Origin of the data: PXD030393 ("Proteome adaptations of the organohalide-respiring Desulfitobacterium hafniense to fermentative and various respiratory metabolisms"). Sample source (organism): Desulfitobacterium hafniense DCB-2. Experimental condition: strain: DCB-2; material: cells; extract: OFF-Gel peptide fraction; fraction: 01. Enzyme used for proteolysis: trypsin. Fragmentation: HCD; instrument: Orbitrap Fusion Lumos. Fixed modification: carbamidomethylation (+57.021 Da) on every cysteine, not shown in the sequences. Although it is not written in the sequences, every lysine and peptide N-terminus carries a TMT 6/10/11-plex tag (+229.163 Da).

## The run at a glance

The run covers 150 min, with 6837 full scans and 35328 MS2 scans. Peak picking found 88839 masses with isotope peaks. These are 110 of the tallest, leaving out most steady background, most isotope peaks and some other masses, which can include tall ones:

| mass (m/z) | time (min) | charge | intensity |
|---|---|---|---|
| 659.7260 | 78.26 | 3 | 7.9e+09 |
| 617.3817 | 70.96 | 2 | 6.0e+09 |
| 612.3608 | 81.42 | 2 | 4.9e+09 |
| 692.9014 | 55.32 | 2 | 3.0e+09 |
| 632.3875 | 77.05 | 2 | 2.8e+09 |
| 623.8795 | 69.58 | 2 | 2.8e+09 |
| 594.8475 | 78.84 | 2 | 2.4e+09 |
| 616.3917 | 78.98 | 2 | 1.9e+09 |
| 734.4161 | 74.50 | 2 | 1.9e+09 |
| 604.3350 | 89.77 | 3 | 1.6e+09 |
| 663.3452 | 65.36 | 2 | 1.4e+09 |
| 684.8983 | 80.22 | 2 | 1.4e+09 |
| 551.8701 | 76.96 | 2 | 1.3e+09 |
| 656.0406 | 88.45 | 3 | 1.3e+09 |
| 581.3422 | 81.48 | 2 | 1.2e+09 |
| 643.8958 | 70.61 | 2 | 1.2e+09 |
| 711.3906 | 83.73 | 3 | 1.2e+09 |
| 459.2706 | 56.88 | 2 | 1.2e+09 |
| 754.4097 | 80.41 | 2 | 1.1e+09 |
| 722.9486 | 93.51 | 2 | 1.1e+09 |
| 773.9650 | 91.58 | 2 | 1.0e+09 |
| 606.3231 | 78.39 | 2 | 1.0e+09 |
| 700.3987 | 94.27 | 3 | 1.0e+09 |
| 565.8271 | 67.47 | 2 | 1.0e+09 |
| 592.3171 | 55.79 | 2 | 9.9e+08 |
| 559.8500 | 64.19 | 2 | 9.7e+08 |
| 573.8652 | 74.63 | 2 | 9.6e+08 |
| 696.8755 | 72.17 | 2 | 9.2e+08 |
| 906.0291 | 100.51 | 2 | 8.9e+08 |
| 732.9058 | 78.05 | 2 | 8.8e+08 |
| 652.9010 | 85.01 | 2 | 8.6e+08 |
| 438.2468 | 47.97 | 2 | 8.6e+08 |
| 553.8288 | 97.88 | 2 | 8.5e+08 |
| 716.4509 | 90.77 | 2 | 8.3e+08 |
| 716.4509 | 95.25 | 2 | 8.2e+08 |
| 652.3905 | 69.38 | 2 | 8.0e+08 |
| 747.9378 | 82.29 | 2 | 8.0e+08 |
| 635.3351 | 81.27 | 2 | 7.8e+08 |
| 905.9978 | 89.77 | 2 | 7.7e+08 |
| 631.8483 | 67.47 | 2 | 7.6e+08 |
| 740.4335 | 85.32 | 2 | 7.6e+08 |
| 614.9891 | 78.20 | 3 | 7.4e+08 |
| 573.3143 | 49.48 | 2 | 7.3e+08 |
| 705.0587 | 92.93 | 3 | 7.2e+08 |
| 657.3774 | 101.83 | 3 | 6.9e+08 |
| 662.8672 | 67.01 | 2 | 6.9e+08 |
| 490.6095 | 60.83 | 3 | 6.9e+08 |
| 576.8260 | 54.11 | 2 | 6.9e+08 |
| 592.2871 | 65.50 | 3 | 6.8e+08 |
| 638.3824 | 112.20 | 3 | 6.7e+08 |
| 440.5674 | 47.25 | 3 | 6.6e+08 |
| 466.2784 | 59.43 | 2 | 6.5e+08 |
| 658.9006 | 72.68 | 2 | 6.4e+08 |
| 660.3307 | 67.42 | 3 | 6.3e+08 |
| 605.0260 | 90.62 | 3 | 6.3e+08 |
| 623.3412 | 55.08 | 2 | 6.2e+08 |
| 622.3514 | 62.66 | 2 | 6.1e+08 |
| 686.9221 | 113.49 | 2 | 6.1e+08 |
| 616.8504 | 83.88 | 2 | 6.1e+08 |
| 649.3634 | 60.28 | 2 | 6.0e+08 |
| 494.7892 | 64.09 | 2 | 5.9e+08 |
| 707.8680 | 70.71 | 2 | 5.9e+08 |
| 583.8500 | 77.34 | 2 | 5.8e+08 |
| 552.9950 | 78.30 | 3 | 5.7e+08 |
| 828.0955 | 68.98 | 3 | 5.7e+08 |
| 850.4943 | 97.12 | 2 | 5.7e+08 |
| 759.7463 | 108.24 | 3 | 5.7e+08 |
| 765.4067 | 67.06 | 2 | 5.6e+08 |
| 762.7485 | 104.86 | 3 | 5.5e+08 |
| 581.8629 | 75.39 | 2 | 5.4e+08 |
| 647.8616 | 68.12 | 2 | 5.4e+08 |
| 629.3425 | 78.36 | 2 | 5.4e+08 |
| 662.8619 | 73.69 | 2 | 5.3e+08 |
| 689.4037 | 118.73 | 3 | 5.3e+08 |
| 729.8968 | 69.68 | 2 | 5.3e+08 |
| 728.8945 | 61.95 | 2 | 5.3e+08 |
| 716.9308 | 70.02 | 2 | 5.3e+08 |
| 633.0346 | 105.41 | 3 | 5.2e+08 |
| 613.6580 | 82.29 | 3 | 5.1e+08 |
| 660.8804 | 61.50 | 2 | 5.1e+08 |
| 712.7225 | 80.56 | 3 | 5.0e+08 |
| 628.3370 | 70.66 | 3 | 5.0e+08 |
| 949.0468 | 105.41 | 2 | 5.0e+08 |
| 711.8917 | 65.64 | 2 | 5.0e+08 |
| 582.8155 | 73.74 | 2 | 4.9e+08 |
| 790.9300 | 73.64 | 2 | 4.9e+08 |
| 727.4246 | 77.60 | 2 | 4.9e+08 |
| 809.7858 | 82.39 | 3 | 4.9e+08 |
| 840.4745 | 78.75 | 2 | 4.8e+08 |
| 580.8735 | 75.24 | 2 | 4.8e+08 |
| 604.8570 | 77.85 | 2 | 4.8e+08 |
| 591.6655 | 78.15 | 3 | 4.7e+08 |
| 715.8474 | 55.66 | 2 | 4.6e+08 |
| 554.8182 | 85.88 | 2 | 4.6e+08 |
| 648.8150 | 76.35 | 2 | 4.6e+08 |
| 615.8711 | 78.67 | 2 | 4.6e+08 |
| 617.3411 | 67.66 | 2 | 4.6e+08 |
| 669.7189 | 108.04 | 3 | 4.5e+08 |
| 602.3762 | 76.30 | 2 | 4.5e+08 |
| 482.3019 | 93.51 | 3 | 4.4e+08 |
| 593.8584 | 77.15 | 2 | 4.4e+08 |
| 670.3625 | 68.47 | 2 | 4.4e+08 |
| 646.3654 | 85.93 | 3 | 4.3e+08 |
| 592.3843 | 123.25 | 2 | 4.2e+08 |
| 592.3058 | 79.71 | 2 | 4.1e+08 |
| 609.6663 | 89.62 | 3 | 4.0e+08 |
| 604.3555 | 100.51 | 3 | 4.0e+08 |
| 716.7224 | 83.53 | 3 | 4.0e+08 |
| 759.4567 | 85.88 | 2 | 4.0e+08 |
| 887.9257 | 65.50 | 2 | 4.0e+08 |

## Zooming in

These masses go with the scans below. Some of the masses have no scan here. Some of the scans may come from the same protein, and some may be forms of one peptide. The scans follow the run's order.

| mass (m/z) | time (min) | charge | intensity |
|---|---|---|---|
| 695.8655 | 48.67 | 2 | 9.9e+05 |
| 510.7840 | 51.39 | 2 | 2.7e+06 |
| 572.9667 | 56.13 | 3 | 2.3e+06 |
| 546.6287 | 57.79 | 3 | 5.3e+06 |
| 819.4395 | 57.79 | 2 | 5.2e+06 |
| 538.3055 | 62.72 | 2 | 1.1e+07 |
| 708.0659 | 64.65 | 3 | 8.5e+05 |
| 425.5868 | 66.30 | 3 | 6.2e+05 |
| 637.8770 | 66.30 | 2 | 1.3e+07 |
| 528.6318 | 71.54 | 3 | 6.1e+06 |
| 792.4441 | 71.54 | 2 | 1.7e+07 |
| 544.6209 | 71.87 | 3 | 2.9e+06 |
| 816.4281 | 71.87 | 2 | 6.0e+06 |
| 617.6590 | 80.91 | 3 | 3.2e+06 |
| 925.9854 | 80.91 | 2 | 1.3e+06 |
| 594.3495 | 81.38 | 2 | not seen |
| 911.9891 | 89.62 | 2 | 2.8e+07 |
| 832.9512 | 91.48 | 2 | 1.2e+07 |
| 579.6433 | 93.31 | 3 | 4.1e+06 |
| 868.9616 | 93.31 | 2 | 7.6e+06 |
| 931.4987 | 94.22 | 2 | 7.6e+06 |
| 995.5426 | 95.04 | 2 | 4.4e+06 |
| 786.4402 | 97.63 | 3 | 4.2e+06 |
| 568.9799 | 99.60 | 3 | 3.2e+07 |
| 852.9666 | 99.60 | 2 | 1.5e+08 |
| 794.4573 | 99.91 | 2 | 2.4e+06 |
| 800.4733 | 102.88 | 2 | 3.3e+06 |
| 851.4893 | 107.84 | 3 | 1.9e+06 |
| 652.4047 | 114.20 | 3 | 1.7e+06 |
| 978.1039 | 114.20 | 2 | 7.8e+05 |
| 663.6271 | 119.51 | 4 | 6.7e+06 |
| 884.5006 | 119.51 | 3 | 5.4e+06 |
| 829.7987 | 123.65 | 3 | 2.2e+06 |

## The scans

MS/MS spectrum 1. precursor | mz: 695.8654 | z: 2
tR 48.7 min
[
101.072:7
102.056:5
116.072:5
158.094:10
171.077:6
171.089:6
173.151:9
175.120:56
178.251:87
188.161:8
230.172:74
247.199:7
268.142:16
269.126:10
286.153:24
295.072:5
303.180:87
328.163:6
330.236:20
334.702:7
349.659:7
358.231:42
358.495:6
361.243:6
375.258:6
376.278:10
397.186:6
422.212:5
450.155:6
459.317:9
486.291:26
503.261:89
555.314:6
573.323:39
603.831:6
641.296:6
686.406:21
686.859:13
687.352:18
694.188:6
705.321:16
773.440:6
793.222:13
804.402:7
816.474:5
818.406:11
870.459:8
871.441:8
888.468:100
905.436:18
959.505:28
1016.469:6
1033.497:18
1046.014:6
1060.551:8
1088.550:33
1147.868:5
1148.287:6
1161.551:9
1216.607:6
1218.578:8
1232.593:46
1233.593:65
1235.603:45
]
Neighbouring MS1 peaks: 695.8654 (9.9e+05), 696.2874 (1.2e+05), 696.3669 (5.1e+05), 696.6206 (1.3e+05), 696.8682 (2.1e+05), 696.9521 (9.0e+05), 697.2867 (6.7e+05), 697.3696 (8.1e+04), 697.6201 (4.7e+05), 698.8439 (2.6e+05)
Fragment ions: 175.120 [y1] | 303.180 [y2] | 503.261 [y4] | 705.321 [y6] | 818.406 [y7] | 905.436 [y8] | 1033.497 [y9] | 358.231 [b1] | 486.291 [b2] | 573.323 [b3] | 686.406 [b4] | 773.440 [b5] | 888.468 [b6] | 959.505 [b7] | 1088.550 [b8] | 1216.607 [b9] | 158.094 [y1-NH3] | 286.153 [y2-NH3] | 1016.469 [y9-NH3] | 555.314 [b3-H2O] | 870.459 [b6-H2O] | 871.441 [b6-NH3] | 330.236 [a1] | 1060.551 [a8] | 686.859 [precursor-H2O^2] | 687.352 [precursor-NH3^2] | 101.072 [immonium Q] | 102.056 [immonium E] | 230.172 [cleaved tag]
Putative peptide: QQSISDAEQR (high)

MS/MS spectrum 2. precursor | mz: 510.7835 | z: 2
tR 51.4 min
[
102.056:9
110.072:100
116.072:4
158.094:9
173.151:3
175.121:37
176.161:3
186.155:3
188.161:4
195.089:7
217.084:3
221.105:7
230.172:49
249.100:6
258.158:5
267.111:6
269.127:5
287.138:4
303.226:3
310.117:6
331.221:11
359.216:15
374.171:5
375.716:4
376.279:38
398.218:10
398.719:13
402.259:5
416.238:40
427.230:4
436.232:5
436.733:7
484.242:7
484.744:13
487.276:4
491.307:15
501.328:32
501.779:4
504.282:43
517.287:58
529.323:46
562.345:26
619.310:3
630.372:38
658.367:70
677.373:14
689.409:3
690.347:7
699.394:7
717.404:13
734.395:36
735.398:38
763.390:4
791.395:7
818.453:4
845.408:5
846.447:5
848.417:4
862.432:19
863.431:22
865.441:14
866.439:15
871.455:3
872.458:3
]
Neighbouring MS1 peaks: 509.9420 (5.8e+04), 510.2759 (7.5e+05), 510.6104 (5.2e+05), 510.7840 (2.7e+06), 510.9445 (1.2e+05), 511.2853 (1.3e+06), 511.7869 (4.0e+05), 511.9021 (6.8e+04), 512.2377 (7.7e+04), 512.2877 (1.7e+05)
Fragment ions: 175.121 [y1] | 504.282 [y4] | 619.310 [y5] | 690.347 [y6] | 331.221 [b1] | 402.259 [b2] | 517.287 [b3] | 630.372 [b4] | 717.404 [b5] | 846.447 [b6] | 158.094 [y1-NH3] | 287.138 [y2-NH3] | 374.171 [y3-NH3] | 699.394 [b5-H2O] | 303.226 [a1] | 689.409 [a5] | 818.453 [a6] | 501.779 [precursor-H2O^2] | 102.056 [immonium E] | 230.172 [cleaved tag]
Putative peptide: TADLSER (high)
Probable co-eluting peptide: EGIEHGDADK [z=3] - 376.279 [y1] | 416.238 [b2] | 491.307 [y2] | 529.323 [b3] | 562.345 [y3] | 658.367 [b4] | 677.373 [y4] | 734.395 [y5] | 871.455 [y6]

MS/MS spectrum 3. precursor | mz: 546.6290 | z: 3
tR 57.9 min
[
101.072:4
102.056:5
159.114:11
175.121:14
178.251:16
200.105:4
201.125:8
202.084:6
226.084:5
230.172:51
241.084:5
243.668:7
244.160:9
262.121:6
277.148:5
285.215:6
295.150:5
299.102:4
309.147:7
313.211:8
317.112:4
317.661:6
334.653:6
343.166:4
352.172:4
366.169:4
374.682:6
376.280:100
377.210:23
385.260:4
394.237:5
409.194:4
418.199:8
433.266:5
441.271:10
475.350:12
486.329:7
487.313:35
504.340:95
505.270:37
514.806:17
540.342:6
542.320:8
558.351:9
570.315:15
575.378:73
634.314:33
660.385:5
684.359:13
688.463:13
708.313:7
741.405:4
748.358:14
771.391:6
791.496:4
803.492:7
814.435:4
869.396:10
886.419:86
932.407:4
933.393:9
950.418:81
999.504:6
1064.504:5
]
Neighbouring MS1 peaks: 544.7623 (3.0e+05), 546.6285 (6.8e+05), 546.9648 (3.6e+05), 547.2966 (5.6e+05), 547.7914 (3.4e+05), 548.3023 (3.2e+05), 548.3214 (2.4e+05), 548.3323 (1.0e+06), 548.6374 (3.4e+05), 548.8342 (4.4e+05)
Fragment ions: 376.280 [y1] | 504.340 [y2] | 575.378 [y3] | 688.463 [y4] | 803.492 [y5] | 377.210 [b1] | 505.270 [b2] | 634.314 [b3] | 748.358 [b4] | 950.418 [b6] | 486.329 [y2-H2O] | 487.313 [y2-NH3] | 244.160 [y2-NH3^2] | 558.351 [y3-NH3] | 441.271 [b2-CH4SO] | 570.315 [b3-CH4SO] | 684.359 [b4-CH4SO] | 771.391 [b5-CH4SO] | 886.419 [b6-CH4SO] | 932.407 [b6-H2O] | 933.393 [b6-NH3] | 999.504 [b7-CH4SO] | 200.105 [internal AQ] | 202.084 [internal NS] | 299.102 [internal NSD-H2O] | 317.112 [internal NSD] | 101.072 [immonium Q] | 102.056 [immonium E] | 230.172 [cleaved tag]
Putative peptide: M(ox)QENSDLAQK (high)

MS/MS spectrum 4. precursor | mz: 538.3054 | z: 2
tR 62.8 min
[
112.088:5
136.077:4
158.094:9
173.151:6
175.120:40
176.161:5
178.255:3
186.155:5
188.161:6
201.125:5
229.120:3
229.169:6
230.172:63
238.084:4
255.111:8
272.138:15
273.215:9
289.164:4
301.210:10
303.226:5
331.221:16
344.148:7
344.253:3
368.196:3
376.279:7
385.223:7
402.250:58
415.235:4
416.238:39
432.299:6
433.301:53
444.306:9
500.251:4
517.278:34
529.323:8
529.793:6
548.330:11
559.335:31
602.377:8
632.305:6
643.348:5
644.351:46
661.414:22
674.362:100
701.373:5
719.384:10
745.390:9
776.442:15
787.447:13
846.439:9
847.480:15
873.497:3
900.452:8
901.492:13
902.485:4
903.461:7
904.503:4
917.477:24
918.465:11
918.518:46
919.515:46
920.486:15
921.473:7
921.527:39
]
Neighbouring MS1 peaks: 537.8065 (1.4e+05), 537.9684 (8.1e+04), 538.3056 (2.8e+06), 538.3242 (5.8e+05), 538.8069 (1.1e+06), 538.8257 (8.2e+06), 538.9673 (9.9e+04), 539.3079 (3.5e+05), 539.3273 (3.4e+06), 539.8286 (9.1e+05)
Fragment ions: 175.120 [y1] | 289.164 [y2] | 402.250 [y3] | 517.278 [y4] | 632.305 [y5] | 745.390 [y6] | 331.221 [b1] | 444.306 [b2] | 559.335 [b3] | 674.362 [b4] | 787.447 [b5] | 901.492 [b6] | 158.094 [y1-NH3] | 272.138 [y2-NH3] | 385.223 [y3-NH3] | 500.251 [y4-NH3] | 303.226 [a1] | 873.497 [a6] | 529.793 [precursor-NH3^2] | 344.148 [internal IDD] | 112.088 [immonium R-NH3] | 230.172 [cleaved tag]
Putative peptide: TIDDLNR (high)

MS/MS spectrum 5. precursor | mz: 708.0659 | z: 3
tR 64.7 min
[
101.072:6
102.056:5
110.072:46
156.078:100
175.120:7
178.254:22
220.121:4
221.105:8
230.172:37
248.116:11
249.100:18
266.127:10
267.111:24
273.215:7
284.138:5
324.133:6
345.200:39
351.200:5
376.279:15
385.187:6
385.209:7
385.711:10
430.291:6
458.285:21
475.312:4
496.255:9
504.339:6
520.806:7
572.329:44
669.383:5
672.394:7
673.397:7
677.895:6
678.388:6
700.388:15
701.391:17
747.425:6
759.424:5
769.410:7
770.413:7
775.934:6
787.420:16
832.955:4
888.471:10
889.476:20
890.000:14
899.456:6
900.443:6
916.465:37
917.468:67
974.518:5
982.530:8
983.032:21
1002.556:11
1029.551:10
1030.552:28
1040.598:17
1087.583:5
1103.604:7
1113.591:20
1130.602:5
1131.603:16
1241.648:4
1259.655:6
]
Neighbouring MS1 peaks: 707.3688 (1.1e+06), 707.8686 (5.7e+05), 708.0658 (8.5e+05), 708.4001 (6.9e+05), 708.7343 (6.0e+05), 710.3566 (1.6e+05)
Fragment ions: 376.279 [y1] | 504.339 [y2] | 747.425 [y4] | 1040.598 [y7] | 520.806 [y7^2] | 775.934 [y11^2] | 832.955 [y12^2] | 345.200 [b1] | 458.285 [b2] | 572.329 [b3] | 669.383 [b4] | 430.291 [a2] | 101.072 [immonium Q] | 102.056 [immonium E] | 230.172 [cleaved tag]
Putative peptide: DLNPQERPPVNEQK (high)

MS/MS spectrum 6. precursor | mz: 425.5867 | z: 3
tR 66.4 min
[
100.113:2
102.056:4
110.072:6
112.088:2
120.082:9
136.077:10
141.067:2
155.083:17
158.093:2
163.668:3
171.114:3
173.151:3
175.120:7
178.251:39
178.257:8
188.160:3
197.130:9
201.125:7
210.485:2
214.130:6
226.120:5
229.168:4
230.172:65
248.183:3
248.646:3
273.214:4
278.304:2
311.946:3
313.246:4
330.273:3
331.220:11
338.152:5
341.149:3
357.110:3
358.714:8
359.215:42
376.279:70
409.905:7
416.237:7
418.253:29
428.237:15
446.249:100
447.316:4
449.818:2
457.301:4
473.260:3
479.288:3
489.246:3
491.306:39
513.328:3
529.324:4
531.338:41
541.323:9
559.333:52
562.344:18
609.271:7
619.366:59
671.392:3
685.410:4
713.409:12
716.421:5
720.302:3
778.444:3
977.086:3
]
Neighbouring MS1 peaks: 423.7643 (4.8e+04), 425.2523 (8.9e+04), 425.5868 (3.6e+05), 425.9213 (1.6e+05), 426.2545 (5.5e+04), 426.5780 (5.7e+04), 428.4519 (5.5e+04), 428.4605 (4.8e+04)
Fragment ions: 376.279 [y1] | 491.306 [y2] | 562.344 [y3] | 619.366 [y4] | 716.421 [y5] | 358.714 [y5^2] | 359.215 [b1] | 446.249 [b2] | 559.333 [b3] | 713.409 [b5] | 428.237 [b2-H2O] | 541.323 [b3-H2O] | 331.220 [a1] | 418.253 [a2] | 531.338 [a3] | 685.410 [a5] | 155.083 [internal PG] | 201.125 [internal SL] | 226.120 [internal PGA] | 341.149 [internal PGAD] | 102.056 [immonium E] | 230.172 [cleaved tag]
Putative peptide: ESLPGADK (high)

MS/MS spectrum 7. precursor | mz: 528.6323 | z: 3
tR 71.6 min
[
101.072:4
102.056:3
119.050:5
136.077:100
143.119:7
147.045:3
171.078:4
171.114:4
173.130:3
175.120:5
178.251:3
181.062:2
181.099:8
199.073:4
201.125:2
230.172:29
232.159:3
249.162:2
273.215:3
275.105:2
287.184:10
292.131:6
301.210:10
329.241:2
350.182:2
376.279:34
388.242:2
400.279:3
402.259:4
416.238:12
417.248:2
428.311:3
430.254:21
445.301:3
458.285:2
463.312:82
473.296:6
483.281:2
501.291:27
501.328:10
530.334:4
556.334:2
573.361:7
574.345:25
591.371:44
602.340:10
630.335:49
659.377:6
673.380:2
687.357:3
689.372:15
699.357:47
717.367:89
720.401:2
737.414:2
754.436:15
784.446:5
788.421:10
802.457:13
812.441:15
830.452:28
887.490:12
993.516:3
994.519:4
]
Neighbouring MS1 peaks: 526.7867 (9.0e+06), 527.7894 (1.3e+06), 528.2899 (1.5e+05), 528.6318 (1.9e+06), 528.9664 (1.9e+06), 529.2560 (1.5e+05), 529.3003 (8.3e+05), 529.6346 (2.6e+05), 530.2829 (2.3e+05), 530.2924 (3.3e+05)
Fragment ions: 376.279 [y1] | 463.312 [y2] | 232.159 [y2^2] | 591.371 [y3] | 754.436 [y4] | 301.210 [b1] | 430.254 [b2] | 501.291 [b3] | 630.335 [b4] | 717.367 [b5] | 830.452 [b6] | 993.516 [b7] | 445.301 [y2-H2O] | 573.361 [y3-H2O] | 574.345 [y3-NH3] | 287.184 [y3-H2O^2] | 737.414 [y4-NH3] | 483.281 [b3-H2O] | 699.357 [b5-H2O] | 812.441 [b6-H2O] | 273.215 [a1] | 402.259 [a2] | 473.296 [a3] | 602.340 [a4] | 689.372 [a5] | 802.457 [a6] | 173.130 [internal SL-CO] | 201.125 [internal SL] | 292.131 [internal YQ] | 101.072 [immonium Q] | 102.056 [immonium E] | 136.077 [immonium Y] | 230.172 [cleaved tag] | 994.519 [b7 13C]
Putative peptide: AEAESLYQSK (high)

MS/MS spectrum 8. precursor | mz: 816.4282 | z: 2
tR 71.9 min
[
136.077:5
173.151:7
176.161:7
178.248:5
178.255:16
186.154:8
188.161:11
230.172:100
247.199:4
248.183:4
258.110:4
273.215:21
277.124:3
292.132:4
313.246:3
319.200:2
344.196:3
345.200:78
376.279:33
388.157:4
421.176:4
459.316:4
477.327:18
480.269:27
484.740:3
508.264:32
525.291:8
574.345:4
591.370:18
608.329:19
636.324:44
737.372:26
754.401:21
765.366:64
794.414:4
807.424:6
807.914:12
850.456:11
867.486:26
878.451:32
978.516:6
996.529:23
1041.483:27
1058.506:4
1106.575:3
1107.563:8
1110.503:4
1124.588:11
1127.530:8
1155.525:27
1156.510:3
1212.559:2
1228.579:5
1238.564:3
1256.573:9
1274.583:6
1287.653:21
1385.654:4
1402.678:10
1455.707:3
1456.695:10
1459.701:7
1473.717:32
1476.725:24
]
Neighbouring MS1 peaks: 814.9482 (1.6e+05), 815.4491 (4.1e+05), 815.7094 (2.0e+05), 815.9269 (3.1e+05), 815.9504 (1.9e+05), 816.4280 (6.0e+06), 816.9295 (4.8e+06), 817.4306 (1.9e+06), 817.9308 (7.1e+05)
Fragment ions: 376.279 [y1] | 477.327 [y2] | 591.370 [y3] | 754.401 [y4] | 867.486 [y5] | 996.529 [y6] | 1124.588 [y7] | 1287.653 [y8] | 345.200 [b1] | 508.264 [b2] | 636.324 [b3] | 765.366 [b4] | 878.451 [b5] | 1041.483 [b6] | 1155.525 [b7] | 1256.573 [b8] | 459.316 [y2-H2O] | 574.345 [y3-NH3] | 737.372 [y4-NH3] | 850.456 [y5-NH3] | 978.516 [y6-H2O] | 1106.575 [y7-H2O] | 1107.563 [y7-NH3] | 1238.564 [b8-H2O] | 480.269 [a2] | 608.329 [a3] | 1127.530 [a7] | 1228.579 [a8] | 807.424 [precursor-H2O^2] | 807.914 [precursor-NH3^2] | 258.110 [internal QE] | 277.124 [internal LM(diox)] | 292.132 [internal YQ] | 421.176 [internal YQE] | 136.077 [immonium Y] | 230.172 [cleaved tag]
Putative peptide: DYQELM(diox)NTK (fairly high)

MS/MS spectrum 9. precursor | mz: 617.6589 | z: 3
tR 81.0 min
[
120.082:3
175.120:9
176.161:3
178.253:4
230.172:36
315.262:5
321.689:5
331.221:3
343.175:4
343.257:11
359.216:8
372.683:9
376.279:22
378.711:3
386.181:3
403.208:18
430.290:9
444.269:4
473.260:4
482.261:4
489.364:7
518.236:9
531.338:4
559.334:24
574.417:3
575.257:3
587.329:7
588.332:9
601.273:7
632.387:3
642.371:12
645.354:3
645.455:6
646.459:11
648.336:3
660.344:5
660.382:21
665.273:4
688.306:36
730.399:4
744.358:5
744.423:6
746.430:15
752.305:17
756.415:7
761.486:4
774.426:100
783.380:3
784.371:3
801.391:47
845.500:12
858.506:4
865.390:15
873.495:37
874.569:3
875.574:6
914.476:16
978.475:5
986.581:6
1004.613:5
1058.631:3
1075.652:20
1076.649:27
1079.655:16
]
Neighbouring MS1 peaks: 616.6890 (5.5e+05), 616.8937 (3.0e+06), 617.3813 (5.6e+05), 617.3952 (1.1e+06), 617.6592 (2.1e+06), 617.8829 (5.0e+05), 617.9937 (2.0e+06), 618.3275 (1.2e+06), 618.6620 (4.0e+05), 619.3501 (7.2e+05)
Fragment ions: 175.120 [y1] | 403.208 [y3] | 518.236 [y4] | 665.273 [y5] | 752.305 [y6] | 865.390 [y7] | 978.475 [y8] | 343.257 [b1] | 430.290 [b2] | 559.334 [b3] | 660.382 [b4] | 774.426 [b5] | 873.495 [b6] | 986.581 [b7] | 386.181 [y3-NH3] | 601.273 [y5-CH4SO] | 688.306 [y6-CH4SO] | 801.391 [y7-CH4SO] | 914.476 [y8-CH4SO] | 642.371 [b4-H2O] | 756.415 [b5-H2O] | 315.262 [a1] | 531.338 [a3] | 632.387 [a4] | 746.430 [a5] | 845.500 [a6] | 230.172 [cleaved tag]
Putative peptide: ISETNVILSM(ox)DNNR (high)

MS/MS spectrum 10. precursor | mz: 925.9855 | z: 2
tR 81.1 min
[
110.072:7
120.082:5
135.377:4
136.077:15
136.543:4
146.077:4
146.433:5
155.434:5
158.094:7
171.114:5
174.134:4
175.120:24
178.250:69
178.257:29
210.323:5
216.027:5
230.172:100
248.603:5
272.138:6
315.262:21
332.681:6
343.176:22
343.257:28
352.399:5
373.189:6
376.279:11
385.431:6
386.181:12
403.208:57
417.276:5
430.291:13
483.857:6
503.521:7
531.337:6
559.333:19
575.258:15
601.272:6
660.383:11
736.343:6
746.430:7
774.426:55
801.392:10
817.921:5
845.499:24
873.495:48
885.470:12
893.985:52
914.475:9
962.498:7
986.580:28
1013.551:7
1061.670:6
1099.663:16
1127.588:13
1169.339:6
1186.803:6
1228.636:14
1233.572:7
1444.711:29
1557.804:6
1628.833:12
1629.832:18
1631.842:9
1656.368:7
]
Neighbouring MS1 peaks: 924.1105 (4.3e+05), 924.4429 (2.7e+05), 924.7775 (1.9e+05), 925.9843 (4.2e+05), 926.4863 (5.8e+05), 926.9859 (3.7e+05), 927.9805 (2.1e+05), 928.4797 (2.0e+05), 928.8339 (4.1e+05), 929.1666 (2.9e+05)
Same neutral mass as scan 9, in a different charge state and at about the same time. Shared peaks include scan 9's b2, b3, b4, b5, b6, b7, y1 and y3.
Fragment ions: 175.120 [y1] | 403.208 [y3] | 343.257 [b1] | 430.291 [b2] | 559.333 [b3] | 660.383 [b4] | 774.426 [b5] | 873.495 [b6] | 986.580 [b7] | 1099.663 [b8] | 158.094 [y1-NH3] | 272.138 [y2-NH3] | 386.181 [y3-NH3] | 601.272 [y5-CH4SO] | 801.392 [y7-CH4SO] | 914.475 [y8-CH4SO] | 1013.551 [y9-CH4SO] | 1127.588 [y10-CH4SO] | 1228.636 [y11-CH4SO] | 1444.711 [y13-CH4SO] | 315.262 [a1] | 531.337 [a3] | 746.430 [a5] | 845.499 [a6] | 893.985 [precursor-CH4SO^2] | 230.172 [cleaved tag]
Putative peptide: ISETNVILSM(ox)DNNR (high)

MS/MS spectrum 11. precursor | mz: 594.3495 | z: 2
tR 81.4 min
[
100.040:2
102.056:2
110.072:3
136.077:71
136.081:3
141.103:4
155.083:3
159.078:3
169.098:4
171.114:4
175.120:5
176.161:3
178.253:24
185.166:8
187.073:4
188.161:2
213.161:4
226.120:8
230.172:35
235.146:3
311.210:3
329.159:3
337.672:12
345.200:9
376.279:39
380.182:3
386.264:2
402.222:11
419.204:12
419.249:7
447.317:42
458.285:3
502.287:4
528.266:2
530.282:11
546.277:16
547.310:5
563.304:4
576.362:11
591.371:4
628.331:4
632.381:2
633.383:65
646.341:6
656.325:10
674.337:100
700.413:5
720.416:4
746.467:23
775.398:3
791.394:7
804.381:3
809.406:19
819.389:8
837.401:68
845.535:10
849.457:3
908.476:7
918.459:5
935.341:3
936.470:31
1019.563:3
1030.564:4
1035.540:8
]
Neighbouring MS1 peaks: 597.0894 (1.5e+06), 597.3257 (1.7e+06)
Fragment ions: -
Putative peptide: unassigned

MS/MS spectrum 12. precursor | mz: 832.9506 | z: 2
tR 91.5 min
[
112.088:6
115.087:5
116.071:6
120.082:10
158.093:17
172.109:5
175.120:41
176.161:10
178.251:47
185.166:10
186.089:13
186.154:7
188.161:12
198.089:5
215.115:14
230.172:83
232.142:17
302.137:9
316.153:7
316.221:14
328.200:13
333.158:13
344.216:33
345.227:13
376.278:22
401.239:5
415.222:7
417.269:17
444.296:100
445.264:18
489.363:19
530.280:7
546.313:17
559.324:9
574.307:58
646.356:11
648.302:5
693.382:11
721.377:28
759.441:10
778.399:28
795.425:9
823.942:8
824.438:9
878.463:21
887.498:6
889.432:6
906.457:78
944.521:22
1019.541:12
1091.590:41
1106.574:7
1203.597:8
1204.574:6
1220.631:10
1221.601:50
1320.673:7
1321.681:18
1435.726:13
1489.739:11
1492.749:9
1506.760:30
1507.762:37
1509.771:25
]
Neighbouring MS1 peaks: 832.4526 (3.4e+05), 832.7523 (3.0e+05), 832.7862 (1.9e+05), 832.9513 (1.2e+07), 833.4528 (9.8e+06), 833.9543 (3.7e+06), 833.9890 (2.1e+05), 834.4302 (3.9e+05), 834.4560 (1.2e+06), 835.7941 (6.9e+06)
Fragment ions: 175.120 [y1] | 232.142 [y2] | 345.227 [y3] | 444.296 [y4] | 559.324 [y5] | 646.356 [y6] | 759.441 [y7] | 887.498 [y8] | 944.521 [y9] | 1091.590 [y10] | 1220.631 [y11] | 1321.681 [y12] | 344.216 [b1] | 445.264 [b2] | 574.307 [b3] | 721.377 [b4] | 778.399 [b5] | 906.457 [b6] | 1019.541 [b7] | 1106.574 [b8] | 1221.601 [b9] | 1320.673 [b10] | 158.093 [y1-NH3] | 215.115 [y2-NH3] | 328.200 [y3-NH3] | 889.432 [b6-NH3] | 1203.597 [b9-H2O] | 1204.574 [b9-NH3] | 316.221 [a1] | 417.269 [a2] | 546.313 [a3] | 693.382 [a4] | 878.463 [a6] | 823.942 [precursor-H2O^2] | 824.438 [precursor-NH3^2] | 186.089 [internal GQ] | 302.137 [internal SDV] | 316.153 [internal ISD] | 333.158 [internal FGQ] | 415.222 [internal ISDV] | 112.088 [immonium R-NH3] | 120.082 [immonium F] | 230.172 [cleaved tag]
Putative peptide: NTEFGQISDVIGR (high)

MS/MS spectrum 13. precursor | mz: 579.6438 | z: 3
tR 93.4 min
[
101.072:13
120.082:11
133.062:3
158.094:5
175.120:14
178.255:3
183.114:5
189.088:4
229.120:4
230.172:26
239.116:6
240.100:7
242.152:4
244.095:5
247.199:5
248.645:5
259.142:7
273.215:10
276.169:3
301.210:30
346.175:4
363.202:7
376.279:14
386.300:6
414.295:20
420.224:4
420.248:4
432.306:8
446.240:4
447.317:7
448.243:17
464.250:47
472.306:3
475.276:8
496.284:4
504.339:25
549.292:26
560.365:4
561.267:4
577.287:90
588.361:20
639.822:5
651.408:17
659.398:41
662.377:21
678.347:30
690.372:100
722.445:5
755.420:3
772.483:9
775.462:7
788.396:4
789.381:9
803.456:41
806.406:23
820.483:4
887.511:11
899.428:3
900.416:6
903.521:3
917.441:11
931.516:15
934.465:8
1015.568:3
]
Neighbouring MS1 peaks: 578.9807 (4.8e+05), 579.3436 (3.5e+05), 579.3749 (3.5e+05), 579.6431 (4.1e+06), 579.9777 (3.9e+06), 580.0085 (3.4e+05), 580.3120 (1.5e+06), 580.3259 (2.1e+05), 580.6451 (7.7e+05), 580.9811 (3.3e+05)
Fragment ions: 175.120 [y1] | 276.169 [y2] | 363.202 [y3] | 464.250 [y4] | 678.347 [y6] | 806.406 [y7] | 934.465 [y8] | 448.243 [b1] | 577.287 [b2] | 690.372 [b3] | 803.456 [b4] | 931.516 [b5] | 158.094 [y1-NH3] | 259.142 [y2-NH3] | 346.175 [y3-NH3] | 446.240 [y4-H2O] | 561.267 [y5-H2O] | 788.396 [y7-H2O] | 789.381 [y7-NH3] | 917.441 [y8-NH3] | 420.248 [a1] | 549.292 [a2] | 662.377 [a3] | 775.462 [a4] | 903.521 [a5] | 189.088 [internal TS] | 242.152 [internal LQ] | 101.072 [immonium Q] | 230.172 [cleaved tag]
Putative peptide: W(diox)ELLQQVDTSTR (fairly high)

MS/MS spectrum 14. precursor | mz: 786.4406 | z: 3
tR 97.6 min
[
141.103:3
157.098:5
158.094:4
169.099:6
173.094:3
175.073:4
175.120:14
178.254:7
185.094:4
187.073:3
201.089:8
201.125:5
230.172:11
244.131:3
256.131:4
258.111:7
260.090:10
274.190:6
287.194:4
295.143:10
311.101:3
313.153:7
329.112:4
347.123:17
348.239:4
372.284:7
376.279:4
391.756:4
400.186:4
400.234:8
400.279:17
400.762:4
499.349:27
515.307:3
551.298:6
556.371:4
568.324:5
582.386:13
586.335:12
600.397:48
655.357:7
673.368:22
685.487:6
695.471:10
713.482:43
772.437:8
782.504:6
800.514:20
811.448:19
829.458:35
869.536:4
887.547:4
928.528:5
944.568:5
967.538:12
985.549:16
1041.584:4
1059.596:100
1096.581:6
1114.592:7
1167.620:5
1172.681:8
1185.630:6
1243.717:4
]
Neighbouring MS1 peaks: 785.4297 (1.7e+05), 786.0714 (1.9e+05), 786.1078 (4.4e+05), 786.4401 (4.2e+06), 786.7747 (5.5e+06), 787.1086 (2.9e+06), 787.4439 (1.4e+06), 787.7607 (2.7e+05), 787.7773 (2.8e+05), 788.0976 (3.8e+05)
Fragment ions: -
Putative peptide: no confident match

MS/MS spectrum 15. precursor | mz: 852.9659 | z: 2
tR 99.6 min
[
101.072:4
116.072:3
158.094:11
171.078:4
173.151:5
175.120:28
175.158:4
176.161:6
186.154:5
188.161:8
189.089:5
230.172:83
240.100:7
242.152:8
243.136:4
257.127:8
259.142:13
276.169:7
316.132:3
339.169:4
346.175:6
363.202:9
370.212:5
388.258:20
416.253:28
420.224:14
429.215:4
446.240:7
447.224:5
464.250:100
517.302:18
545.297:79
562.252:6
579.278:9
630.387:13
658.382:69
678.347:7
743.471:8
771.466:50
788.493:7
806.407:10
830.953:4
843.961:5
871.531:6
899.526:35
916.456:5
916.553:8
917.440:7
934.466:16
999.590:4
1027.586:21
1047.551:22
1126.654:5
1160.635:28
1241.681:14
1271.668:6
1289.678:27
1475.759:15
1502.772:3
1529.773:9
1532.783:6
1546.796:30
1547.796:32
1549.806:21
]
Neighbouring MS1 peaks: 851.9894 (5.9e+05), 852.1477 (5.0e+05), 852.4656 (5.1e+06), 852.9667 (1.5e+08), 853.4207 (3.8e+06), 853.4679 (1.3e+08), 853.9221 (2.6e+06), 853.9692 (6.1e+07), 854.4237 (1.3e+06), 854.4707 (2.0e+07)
Compared with scan 13, this peptide measures about 31.99 Da lighter. Recurring here: that scan's y1, y2, y3, y4, y6, y7 and y8. Moved by the same mass: that scan's b1 to 416.253, b2 to 545.297, b3 to 658.382, b4 to 771.466, b5 to 899.526.
Fragment ions: 175.120 [y1] | 276.169 [y2] | 363.202 [y3] | 464.250 [y4] | 579.278 [y5] | 678.347 [y6] | 806.407 [y7] | 934.466 [y8] | 1047.551 [y9] | 1160.635 [y10] | 1289.678 [y11] | 416.253 [b1] | 545.297 [b2] | 658.382 [b3] | 771.466 [b4] | 899.526 [b5] | 1027.586 [b6] | 1126.654 [b7] | 1241.681 [b8] | 158.094 [y1-NH3] | 259.142 [y2-NH3] | 346.175 [y3-NH3] | 446.240 [y4-H2O] | 447.224 [y4-NH3] | 562.252 [y5-NH3] | 916.456 [y8-H2O] | 917.440 [y8-NH3] | 1271.668 [y11-H2O] | 388.258 [a1] | 517.302 [a2] | 630.387 [a3] | 743.471 [a4] | 871.531 [a5] | 999.590 [a6] | 843.961 [precursor-H2O^2] | 171.078 [internal TS-H2O] | 189.089 [internal TS] | 242.152 [internal LQ] | 243.136 [internal EL] | 257.127 [internal QQ] | 370.212 [internal LQQ] | 101.072 [immonium Q] | 230.172 [cleaved tag]
Putative peptide: WELLQQVDTSTR (high)

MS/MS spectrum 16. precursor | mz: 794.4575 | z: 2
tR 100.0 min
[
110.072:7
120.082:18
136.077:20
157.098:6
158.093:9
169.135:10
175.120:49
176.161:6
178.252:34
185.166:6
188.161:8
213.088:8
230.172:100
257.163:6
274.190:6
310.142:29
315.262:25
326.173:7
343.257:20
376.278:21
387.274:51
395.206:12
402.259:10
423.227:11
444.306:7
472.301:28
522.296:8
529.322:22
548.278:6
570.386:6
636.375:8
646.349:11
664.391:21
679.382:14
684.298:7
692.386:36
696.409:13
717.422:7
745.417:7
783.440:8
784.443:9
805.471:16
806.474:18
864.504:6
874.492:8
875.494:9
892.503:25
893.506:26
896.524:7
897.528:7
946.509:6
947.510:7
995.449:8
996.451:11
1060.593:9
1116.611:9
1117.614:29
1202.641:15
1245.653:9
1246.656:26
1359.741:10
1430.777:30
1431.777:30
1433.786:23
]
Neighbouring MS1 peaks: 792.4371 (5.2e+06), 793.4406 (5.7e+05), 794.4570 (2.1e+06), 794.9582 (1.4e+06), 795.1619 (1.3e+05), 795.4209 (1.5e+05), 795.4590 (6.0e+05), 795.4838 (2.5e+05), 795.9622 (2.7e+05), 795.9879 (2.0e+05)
Fragment ions: 175.120 [y1] | 274.190 [y2] | 387.274 [y3] | 696.409 [y6] | 783.440 [y7] | 896.524 [y8] | 1116.611 [y10] | 1245.653 [y11] | 343.257 [b1] | 472.301 [b2] | 529.322 [b3] | 692.386 [b4] | 805.471 [b5] | 892.503 [b6] | 158.093 [y1-NH3] | 257.163 [y2-NH3] | 679.382 [y6-NH3] | 874.492 [b6-H2O] | 315.262 [a1] | 444.306 [a2] | 664.391 [a4] | 864.504 [a6] | 310.142 [internal PPD] | 326.173 [internal PDL] | 423.227 [internal PPDL] | 522.296 [internal PPDLV] | 136.077 [immonium Y] | 230.172 [cleaved tag] | 875.494 [b6-H2O 13C] | 893.506 [b6 13C] | 897.528 [y8 13C]
Putative peptide: LEGYISPPDLVR (high)

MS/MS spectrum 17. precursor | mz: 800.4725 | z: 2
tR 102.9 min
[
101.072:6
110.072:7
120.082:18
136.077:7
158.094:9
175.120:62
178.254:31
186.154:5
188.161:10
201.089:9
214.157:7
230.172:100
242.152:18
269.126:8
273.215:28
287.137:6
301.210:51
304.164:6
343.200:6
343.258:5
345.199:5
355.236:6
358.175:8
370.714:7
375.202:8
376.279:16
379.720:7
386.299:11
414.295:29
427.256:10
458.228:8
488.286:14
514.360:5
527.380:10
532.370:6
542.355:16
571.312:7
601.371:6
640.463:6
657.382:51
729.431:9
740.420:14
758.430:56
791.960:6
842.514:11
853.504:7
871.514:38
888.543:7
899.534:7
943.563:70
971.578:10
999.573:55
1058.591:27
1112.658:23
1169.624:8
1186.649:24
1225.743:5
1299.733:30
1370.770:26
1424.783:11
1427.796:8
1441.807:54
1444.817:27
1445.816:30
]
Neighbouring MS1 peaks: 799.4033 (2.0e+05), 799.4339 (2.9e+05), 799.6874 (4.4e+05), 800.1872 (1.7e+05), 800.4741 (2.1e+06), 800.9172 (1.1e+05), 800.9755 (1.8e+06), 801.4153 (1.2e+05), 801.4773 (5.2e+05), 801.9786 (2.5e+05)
Fragment ions: 175.120 [y1] | 304.164 [y2] | 375.202 [y3] | 488.286 [y4] | 601.371 [y5] | 729.431 [y6] | 842.514 [y7] | 943.563 [y8] | 1058.591 [y9] | 1186.649 [y10] | 1299.733 [y11] | 301.210 [b1] | 414.295 [b2] | 542.355 [b3] | 657.382 [b4] | 758.430 [b5] | 871.514 [b6] | 999.573 [b7] | 1112.658 [b8] | 1225.743 [b9] | 158.094 [y1-NH3] | 287.137 [y2-NH3] | 358.175 [y3-NH3] | 1169.624 [y10-NH3] | 740.420 [b5-H2O] | 853.504 [b6-H2O] | 273.215 [a1] | 386.299 [a2] | 514.360 [a3] | 971.578 [a7] | 791.960 [precursor-NH3^2] | 201.089 [internal AE] | 214.157 [internal LQ-CO] | 242.152 [internal LQ] | 343.200 [internal TIQ] | 355.236 [internal IQI] | 427.256 [internal IIAE] | 458.228 [internal LQDT] | 101.072 [immonium Q] | 230.172 [cleaved tag]
Putative peptide: ALQDTIQIIAER (high)

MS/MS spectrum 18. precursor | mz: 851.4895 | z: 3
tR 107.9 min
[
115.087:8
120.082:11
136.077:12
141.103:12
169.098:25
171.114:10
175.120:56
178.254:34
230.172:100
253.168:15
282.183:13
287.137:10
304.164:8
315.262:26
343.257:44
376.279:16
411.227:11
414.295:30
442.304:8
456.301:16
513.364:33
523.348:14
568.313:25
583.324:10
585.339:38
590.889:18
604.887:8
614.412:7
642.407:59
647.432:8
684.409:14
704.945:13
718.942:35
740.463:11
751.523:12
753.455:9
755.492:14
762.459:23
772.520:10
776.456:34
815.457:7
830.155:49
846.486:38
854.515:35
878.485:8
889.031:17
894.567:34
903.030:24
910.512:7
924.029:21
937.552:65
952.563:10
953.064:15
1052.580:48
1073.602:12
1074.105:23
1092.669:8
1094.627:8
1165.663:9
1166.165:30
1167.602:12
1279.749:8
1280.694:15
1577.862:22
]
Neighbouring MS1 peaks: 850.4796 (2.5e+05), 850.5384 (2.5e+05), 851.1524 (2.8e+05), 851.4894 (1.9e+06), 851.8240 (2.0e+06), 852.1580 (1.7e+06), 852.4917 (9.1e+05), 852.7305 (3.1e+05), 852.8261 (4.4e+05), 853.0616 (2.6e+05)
Fragment ions: 175.120 [y1] | 304.164 [y2] | 585.339 [y5] | 684.409 [y6] | 854.515 [y8] | 343.257 [b1] | 414.295 [b2] | 513.364 [b3] | 642.407 [b4] | 755.492 [b5] | 456.301 [b6^2] | 604.887 [b9^2] | 718.942 [b11^2] | 776.456 [b12^2] | 878.485 [b14^2] | 287.137 [y2-NH3] | 568.313 [y5-NH3] | 937.552 [y9-CH4SO] | 1052.580 [y10-CH4SO] | 1167.602 [y11-CH4SO] | 1280.694 [y12-CH4SO] | 1577.862 [y15-CH4SO] | 894.567 [b6-NH3] | 1092.669 [b8-NH3] | 315.262 [a1] | 614.412 [a4] | 830.155 [precursor-CH4SO^3] | 282.183 [internal PAI] | 411.227 [internal PAIE] | 230.172 [cleaved tag]
Putative peptide: IAVELRPTVLDDM(ox)GLVPAIER (high)

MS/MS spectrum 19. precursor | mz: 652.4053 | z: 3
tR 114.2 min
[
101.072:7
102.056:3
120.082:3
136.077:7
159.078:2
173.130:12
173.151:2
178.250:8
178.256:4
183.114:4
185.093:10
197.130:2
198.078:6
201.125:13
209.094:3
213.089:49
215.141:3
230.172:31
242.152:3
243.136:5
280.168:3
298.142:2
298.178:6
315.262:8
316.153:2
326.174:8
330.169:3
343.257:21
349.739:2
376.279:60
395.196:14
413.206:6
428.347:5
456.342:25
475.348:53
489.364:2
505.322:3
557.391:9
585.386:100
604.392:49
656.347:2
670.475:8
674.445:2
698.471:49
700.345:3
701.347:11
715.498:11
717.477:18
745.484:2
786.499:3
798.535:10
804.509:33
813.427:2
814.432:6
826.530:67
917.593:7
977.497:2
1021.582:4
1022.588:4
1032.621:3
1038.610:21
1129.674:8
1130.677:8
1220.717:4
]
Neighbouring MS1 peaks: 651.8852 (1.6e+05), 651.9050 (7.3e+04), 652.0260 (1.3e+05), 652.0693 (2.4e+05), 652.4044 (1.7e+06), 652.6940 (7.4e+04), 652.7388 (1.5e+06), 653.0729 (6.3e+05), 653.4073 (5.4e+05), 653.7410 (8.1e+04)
Fragment ions: 376.279 [y1] | 475.348 [y2] | 604.392 [y3] | 717.477 [y4] | 804.509 [y5] | 917.593 [y6] | 1032.621 [y7] | 1129.674 [y8] | 343.257 [b1] | 456.342 [b2] | 585.386 [b3] | 698.471 [b4] | 826.530 [b5] | 1038.610 [b7] | 786.499 [y5-H2O] | 1021.582 [b7-NH3] | 1220.717 [b9-H2O] | 315.262 [a1] | 428.347 [a2] | 557.391 [a3] | 670.475 [a4] | 798.535 [a5] | 173.130 [internal IS-CO] | 183.114 [internal IS-H2O] | 185.093 [internal PD-CO] | 201.125 [internal IS] | 213.089 [internal PD] | 215.141 [internal IE-CO] | 242.152 [internal IQ] | 243.136 [internal IE] | 298.142 [internal DIS-H2O] | 316.153 [internal DIS] | 326.174 [internal PDI] | 330.169 [internal SLE] | 413.206 [internal PDIS] | 101.072 [immonium Q] | 102.056 [immonium E] | 230.172 [cleaved tag] | 1022.588 [b7-NH3 13C] | 1130.677 [y8 13C]
Putative peptide: LIEIQPDISLEVK (high)

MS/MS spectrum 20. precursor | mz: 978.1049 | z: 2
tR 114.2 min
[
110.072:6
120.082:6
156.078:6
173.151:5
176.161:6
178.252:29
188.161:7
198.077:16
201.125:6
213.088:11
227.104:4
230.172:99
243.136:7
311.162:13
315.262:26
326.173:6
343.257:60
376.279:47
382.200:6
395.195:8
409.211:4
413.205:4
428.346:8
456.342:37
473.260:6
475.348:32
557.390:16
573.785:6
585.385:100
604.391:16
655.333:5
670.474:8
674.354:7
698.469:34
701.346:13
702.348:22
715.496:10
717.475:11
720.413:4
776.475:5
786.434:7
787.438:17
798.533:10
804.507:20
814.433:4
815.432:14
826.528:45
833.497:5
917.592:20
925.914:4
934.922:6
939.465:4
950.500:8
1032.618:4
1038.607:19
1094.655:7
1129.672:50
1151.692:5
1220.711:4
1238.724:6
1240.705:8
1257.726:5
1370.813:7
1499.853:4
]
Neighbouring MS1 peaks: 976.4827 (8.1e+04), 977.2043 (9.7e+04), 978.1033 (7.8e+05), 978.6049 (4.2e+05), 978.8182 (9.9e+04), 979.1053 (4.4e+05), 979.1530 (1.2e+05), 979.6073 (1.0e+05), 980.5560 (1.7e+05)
The same neutral mass as scan 19, in a different charge state and at about the same time. Recurring here: that scan's y1, y2, y3, y4, y5, y6, y7 and y8.
Fragment ions: 376.279 [y1] | 475.348 [y2] | 604.391 [y3] | 717.475 [y4] | 804.507 [y5] | 917.592 [y6] | 1032.618 [y7] | 1129.672 [y8] | 1257.726 [y9] | 1370.813 [y10] | 1499.853 [y11] | 343.257 [b1] | 456.342 [b2] | 585.385 [b3] | 698.469 [b4] | 826.528 [b5] | 1038.607 [b7] | 1151.692 [b8] | 1238.724 [b9] | 1240.705 [y9-NH3] | 1220.711 [b9-H2O] | 315.262 [a1] | 428.346 [a2] | 557.390 [a3] | 670.474 [a4] | 798.533 [a5] | 201.125 [internal IS] | 213.088 [internal PD] | 243.136 [internal IE] | 326.173 [internal PDI] | 413.205 [internal PDIS] | 655.333 [internal PDISLE] | 230.172 [cleaved tag]
Putative peptide: LIEIQPDISLEVK (high)

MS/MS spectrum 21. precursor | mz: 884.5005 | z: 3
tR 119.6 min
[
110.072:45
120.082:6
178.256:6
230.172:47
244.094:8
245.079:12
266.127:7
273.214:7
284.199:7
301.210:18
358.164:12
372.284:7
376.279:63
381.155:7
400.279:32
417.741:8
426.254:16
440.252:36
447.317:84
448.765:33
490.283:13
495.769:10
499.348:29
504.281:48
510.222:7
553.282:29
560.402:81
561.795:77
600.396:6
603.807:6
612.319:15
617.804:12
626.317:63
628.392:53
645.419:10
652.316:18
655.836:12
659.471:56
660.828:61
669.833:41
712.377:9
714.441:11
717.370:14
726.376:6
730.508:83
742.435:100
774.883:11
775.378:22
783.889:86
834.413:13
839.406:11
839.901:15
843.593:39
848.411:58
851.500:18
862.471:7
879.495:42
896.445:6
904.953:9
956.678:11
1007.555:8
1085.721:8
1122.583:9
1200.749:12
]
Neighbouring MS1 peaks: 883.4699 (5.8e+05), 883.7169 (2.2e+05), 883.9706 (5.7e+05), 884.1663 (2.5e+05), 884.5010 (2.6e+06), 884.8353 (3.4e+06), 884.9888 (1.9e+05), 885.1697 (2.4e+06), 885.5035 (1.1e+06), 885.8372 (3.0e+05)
Fragment ions: 376.279 [y1] | 447.317 [y2] | 560.402 [y3] | 659.471 [y4] | 730.508 [y5] | 843.593 [y6] | 956.678 [y7] | 1085.721 [y8] | 1200.749 [y9] | 301.210 [b1] | 400.279 [b2] | 499.348 [b3] | 628.392 [b4] | 742.435 [b5] | 879.495 [b6] | 440.252 [b6^2] | 1007.555 [b7] | 504.281 [b7^2] | 1122.583 [b8] | 561.795 [b8^2] | 626.317 [b9^2] | 669.833 [b10^2] | 726.376 [b11^2] | 783.889 [b12^2] | 848.411 [b13^2] | 904.953 [b14^2] | 862.471 [b6-NH3] | 495.769 [b7-NH3^2] | 553.282 [b8-NH3^2] | 617.804 [b9-NH3^2] | 660.828 [b10-H2O^2] | 717.370 [b11-H2O^2] | 774.883 [b12-H2O^2] | 775.378 [b12-NH3^2] | 839.406 [b13-H2O^2] | 839.901 [b13-NH3^2] | 896.445 [b14-NH3^2] | 273.214 [a1] | 372.284 [a2] | 600.396 [a4] | 714.441 [a5] | 851.500 [a6] | 244.094 [internal EN] | 245.079 [internal DE] | 266.127 [internal HQ] | 284.199 [internal IAV] | 358.164 [internal IDE] | 381.155 [internal ENH] | 110.072 [immonium H] | 230.172 [cleaved tag]
Putative peptide: AVVENHQDESIDELIAVLAK (high)

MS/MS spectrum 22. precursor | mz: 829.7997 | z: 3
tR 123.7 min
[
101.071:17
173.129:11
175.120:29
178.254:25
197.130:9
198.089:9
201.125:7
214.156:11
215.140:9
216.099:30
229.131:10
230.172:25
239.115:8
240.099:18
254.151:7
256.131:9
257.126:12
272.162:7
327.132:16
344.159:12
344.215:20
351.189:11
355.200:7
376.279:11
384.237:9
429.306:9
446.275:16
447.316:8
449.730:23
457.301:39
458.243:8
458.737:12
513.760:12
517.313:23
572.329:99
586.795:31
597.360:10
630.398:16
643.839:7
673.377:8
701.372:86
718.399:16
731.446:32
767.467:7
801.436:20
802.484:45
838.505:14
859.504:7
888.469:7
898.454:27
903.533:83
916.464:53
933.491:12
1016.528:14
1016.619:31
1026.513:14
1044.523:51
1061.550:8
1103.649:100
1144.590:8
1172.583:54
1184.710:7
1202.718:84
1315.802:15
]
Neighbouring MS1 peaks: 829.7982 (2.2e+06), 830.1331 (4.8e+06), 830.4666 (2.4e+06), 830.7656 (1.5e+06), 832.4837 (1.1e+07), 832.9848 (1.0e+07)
Fragment ions: 175.120 [y1] | 446.275 [y4] | 517.313 [y5] | 630.398 [y6] | 731.446 [y7] | 802.484 [y8] | 903.533 [y9] | 1016.619 [y10] | 1103.649 [y11] | 1202.718 [y12] | 1315.802 [y13] | 344.215 [b1] | 457.301 [b2] | 572.329 [b3] | 701.372 [b4] | 916.464 [b6] | 1044.523 [b7] | 1172.583 [b8] | 229.131 [y2-NH3] | 1184.710 [y12-H2O] | 898.454 [b6-H2O] | 1026.513 [b7-H2O] | 429.306 [a2] | 673.377 [a4] | 888.469 [a6] | 1016.528 [a7] | 1144.590 [a8] | 173.129 [internal SI-CO] | 197.130 [internal IT-H2O] | 198.089 [internal QS-H2O] | 201.125 [internal SI] | 215.140 [internal IT] | 216.099 [internal QS] | 254.151 [internal IAS-H2O] | 257.126 [internal QQ] | 272.162 [internal IAS] | 344.159 [internal QSQ] | 101.071 [immonium Q] | 230.172 [cleaved tag]
Putative peptide: NLDEQSQQIVSITATIASIAR (high)

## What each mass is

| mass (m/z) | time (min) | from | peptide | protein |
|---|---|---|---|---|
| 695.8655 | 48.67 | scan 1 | QQSISDAEQR | KRT1 of Homo sapiens (or a close relative), a contaminant |
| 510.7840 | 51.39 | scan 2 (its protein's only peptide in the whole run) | TADLSER | Prokaryotic membrane lipoprotein lipid attachment site profile (B8FTJ3) (rests on one peptide) |
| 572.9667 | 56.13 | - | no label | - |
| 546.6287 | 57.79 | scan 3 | M(ox)QENSDLAQK | Transcriptional regulator (B8FQR5) |
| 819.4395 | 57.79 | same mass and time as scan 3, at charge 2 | M(ox)QENSDLAQK | Transcriptional regulator (B8FQR5) |
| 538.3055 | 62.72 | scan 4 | TIDDLNR | mutL |
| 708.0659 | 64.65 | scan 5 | DLNPQERPPVNEQK | mutL |
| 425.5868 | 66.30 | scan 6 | ESLPGADK | mutL |
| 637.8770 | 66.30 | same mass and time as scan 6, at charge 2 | ESLPGADK | mutL |
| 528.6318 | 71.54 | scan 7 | AEAESLYQSK | KRT1 of Homo sapiens (or a close relative), a contaminant |
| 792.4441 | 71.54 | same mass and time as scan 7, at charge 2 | AEAESLYQSK | KRT1 of Homo sapiens (or a close relative), a contaminant |
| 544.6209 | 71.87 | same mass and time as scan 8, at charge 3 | DYQELM(diox)NTK | KRT1 of Homo sapiens (or a close relative), a contaminant |
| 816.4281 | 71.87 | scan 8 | DYQELM(diox)NTK | KRT1 of Homo sapiens (or a close relative), a contaminant |
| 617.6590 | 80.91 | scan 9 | ISETNVILSM(ox)DNNR | KRT1 of Homo sapiens (or a close relative), a contaminant |
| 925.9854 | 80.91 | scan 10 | ISETNVILSM(ox)DNNR | KRT1 of Homo sapiens (or a close relative), a contaminant |
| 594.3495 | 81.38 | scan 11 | no label | - |
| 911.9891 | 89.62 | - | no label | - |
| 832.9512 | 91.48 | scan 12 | NTEFGQISDVIGR | mutL |
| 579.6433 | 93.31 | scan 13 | W(diox)ELLQQVDTSTR | KRT1 of Homo sapiens (or a close relative), a contaminant |
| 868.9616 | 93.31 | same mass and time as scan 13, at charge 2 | W(diox)ELLQQVDTSTR | KRT1 of Homo sapiens (or a close relative), a contaminant |
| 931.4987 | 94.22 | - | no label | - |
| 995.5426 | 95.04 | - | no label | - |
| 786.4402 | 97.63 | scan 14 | no label | - |
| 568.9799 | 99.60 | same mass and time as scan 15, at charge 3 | WELLQQVDTSTR | KRT1 of Homo sapiens (or a close relative), a contaminant |
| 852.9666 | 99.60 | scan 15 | WELLQQVDTSTR | KRT1 of Homo sapiens (or a close relative), a contaminant |
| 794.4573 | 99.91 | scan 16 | LEGYISPPDLVR | mutL |
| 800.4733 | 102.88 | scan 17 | ALQDTIQIIAER | Methyl-accepting chemotaxis sensory transducer (B8FT68) |
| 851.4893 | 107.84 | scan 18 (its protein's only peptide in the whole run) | IAVELRPTVLDDM(ox)GLVPAIER | histidine kinase (B8G173) (rests on one peptide) |
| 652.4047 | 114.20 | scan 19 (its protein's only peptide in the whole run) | LIEIQPDISLEVK | DUF3137 domain-containing protein (B8FVV5) (rests on one peptide) |
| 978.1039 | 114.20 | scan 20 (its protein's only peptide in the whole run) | LIEIQPDISLEVK | DUF3137 domain-containing protein (B8FVV5) (rests on one peptide) |
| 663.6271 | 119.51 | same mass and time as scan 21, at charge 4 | AVVENHQDESIDELIAVLAK | Transcriptional regulator (B8FQR5) |
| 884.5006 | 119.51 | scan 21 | AVVENHQDESIDELIAVLAK | Transcriptional regulator (B8FQR5) |
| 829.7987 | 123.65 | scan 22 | NLDEQSQQIVSITATIASIAR | Methyl-accepting chemotaxis sensory transducer (B8FT68) |

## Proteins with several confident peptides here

- Scans 1, 7, 8, 9, 10, 13 and 15: 5 peptides of Keratin, type II cytoskeletal 1 (KRT1, P04264, Homo sapiens), a common contaminant. These scans cover residues 212-223, 330-343, 367-376, 423-432 and 464-472 of its 644 residues.
- Scans 3 and 21: 2 peptides of Transcriptional regulator (Dhaf_3585, B8FQR5). These scans cover residues 1-10 and 70-89 of its 92 residues.
- Scans 4, 5, 6, 12 and 16: 5 peptides of DNA mismatch repair protein MutL (mutL, B8FWE6). These scans cover residues 84-90, 166-178, 234-245, 347-354 and 433-446 of its 730 residues.
- Scans 17 and 22: 2 peptides of Methyl-accepting chemotaxis sensory transducer (Dhaf_4075, B8FT68). These scans cover residues 181-192 and 237-257 of its 429 residues.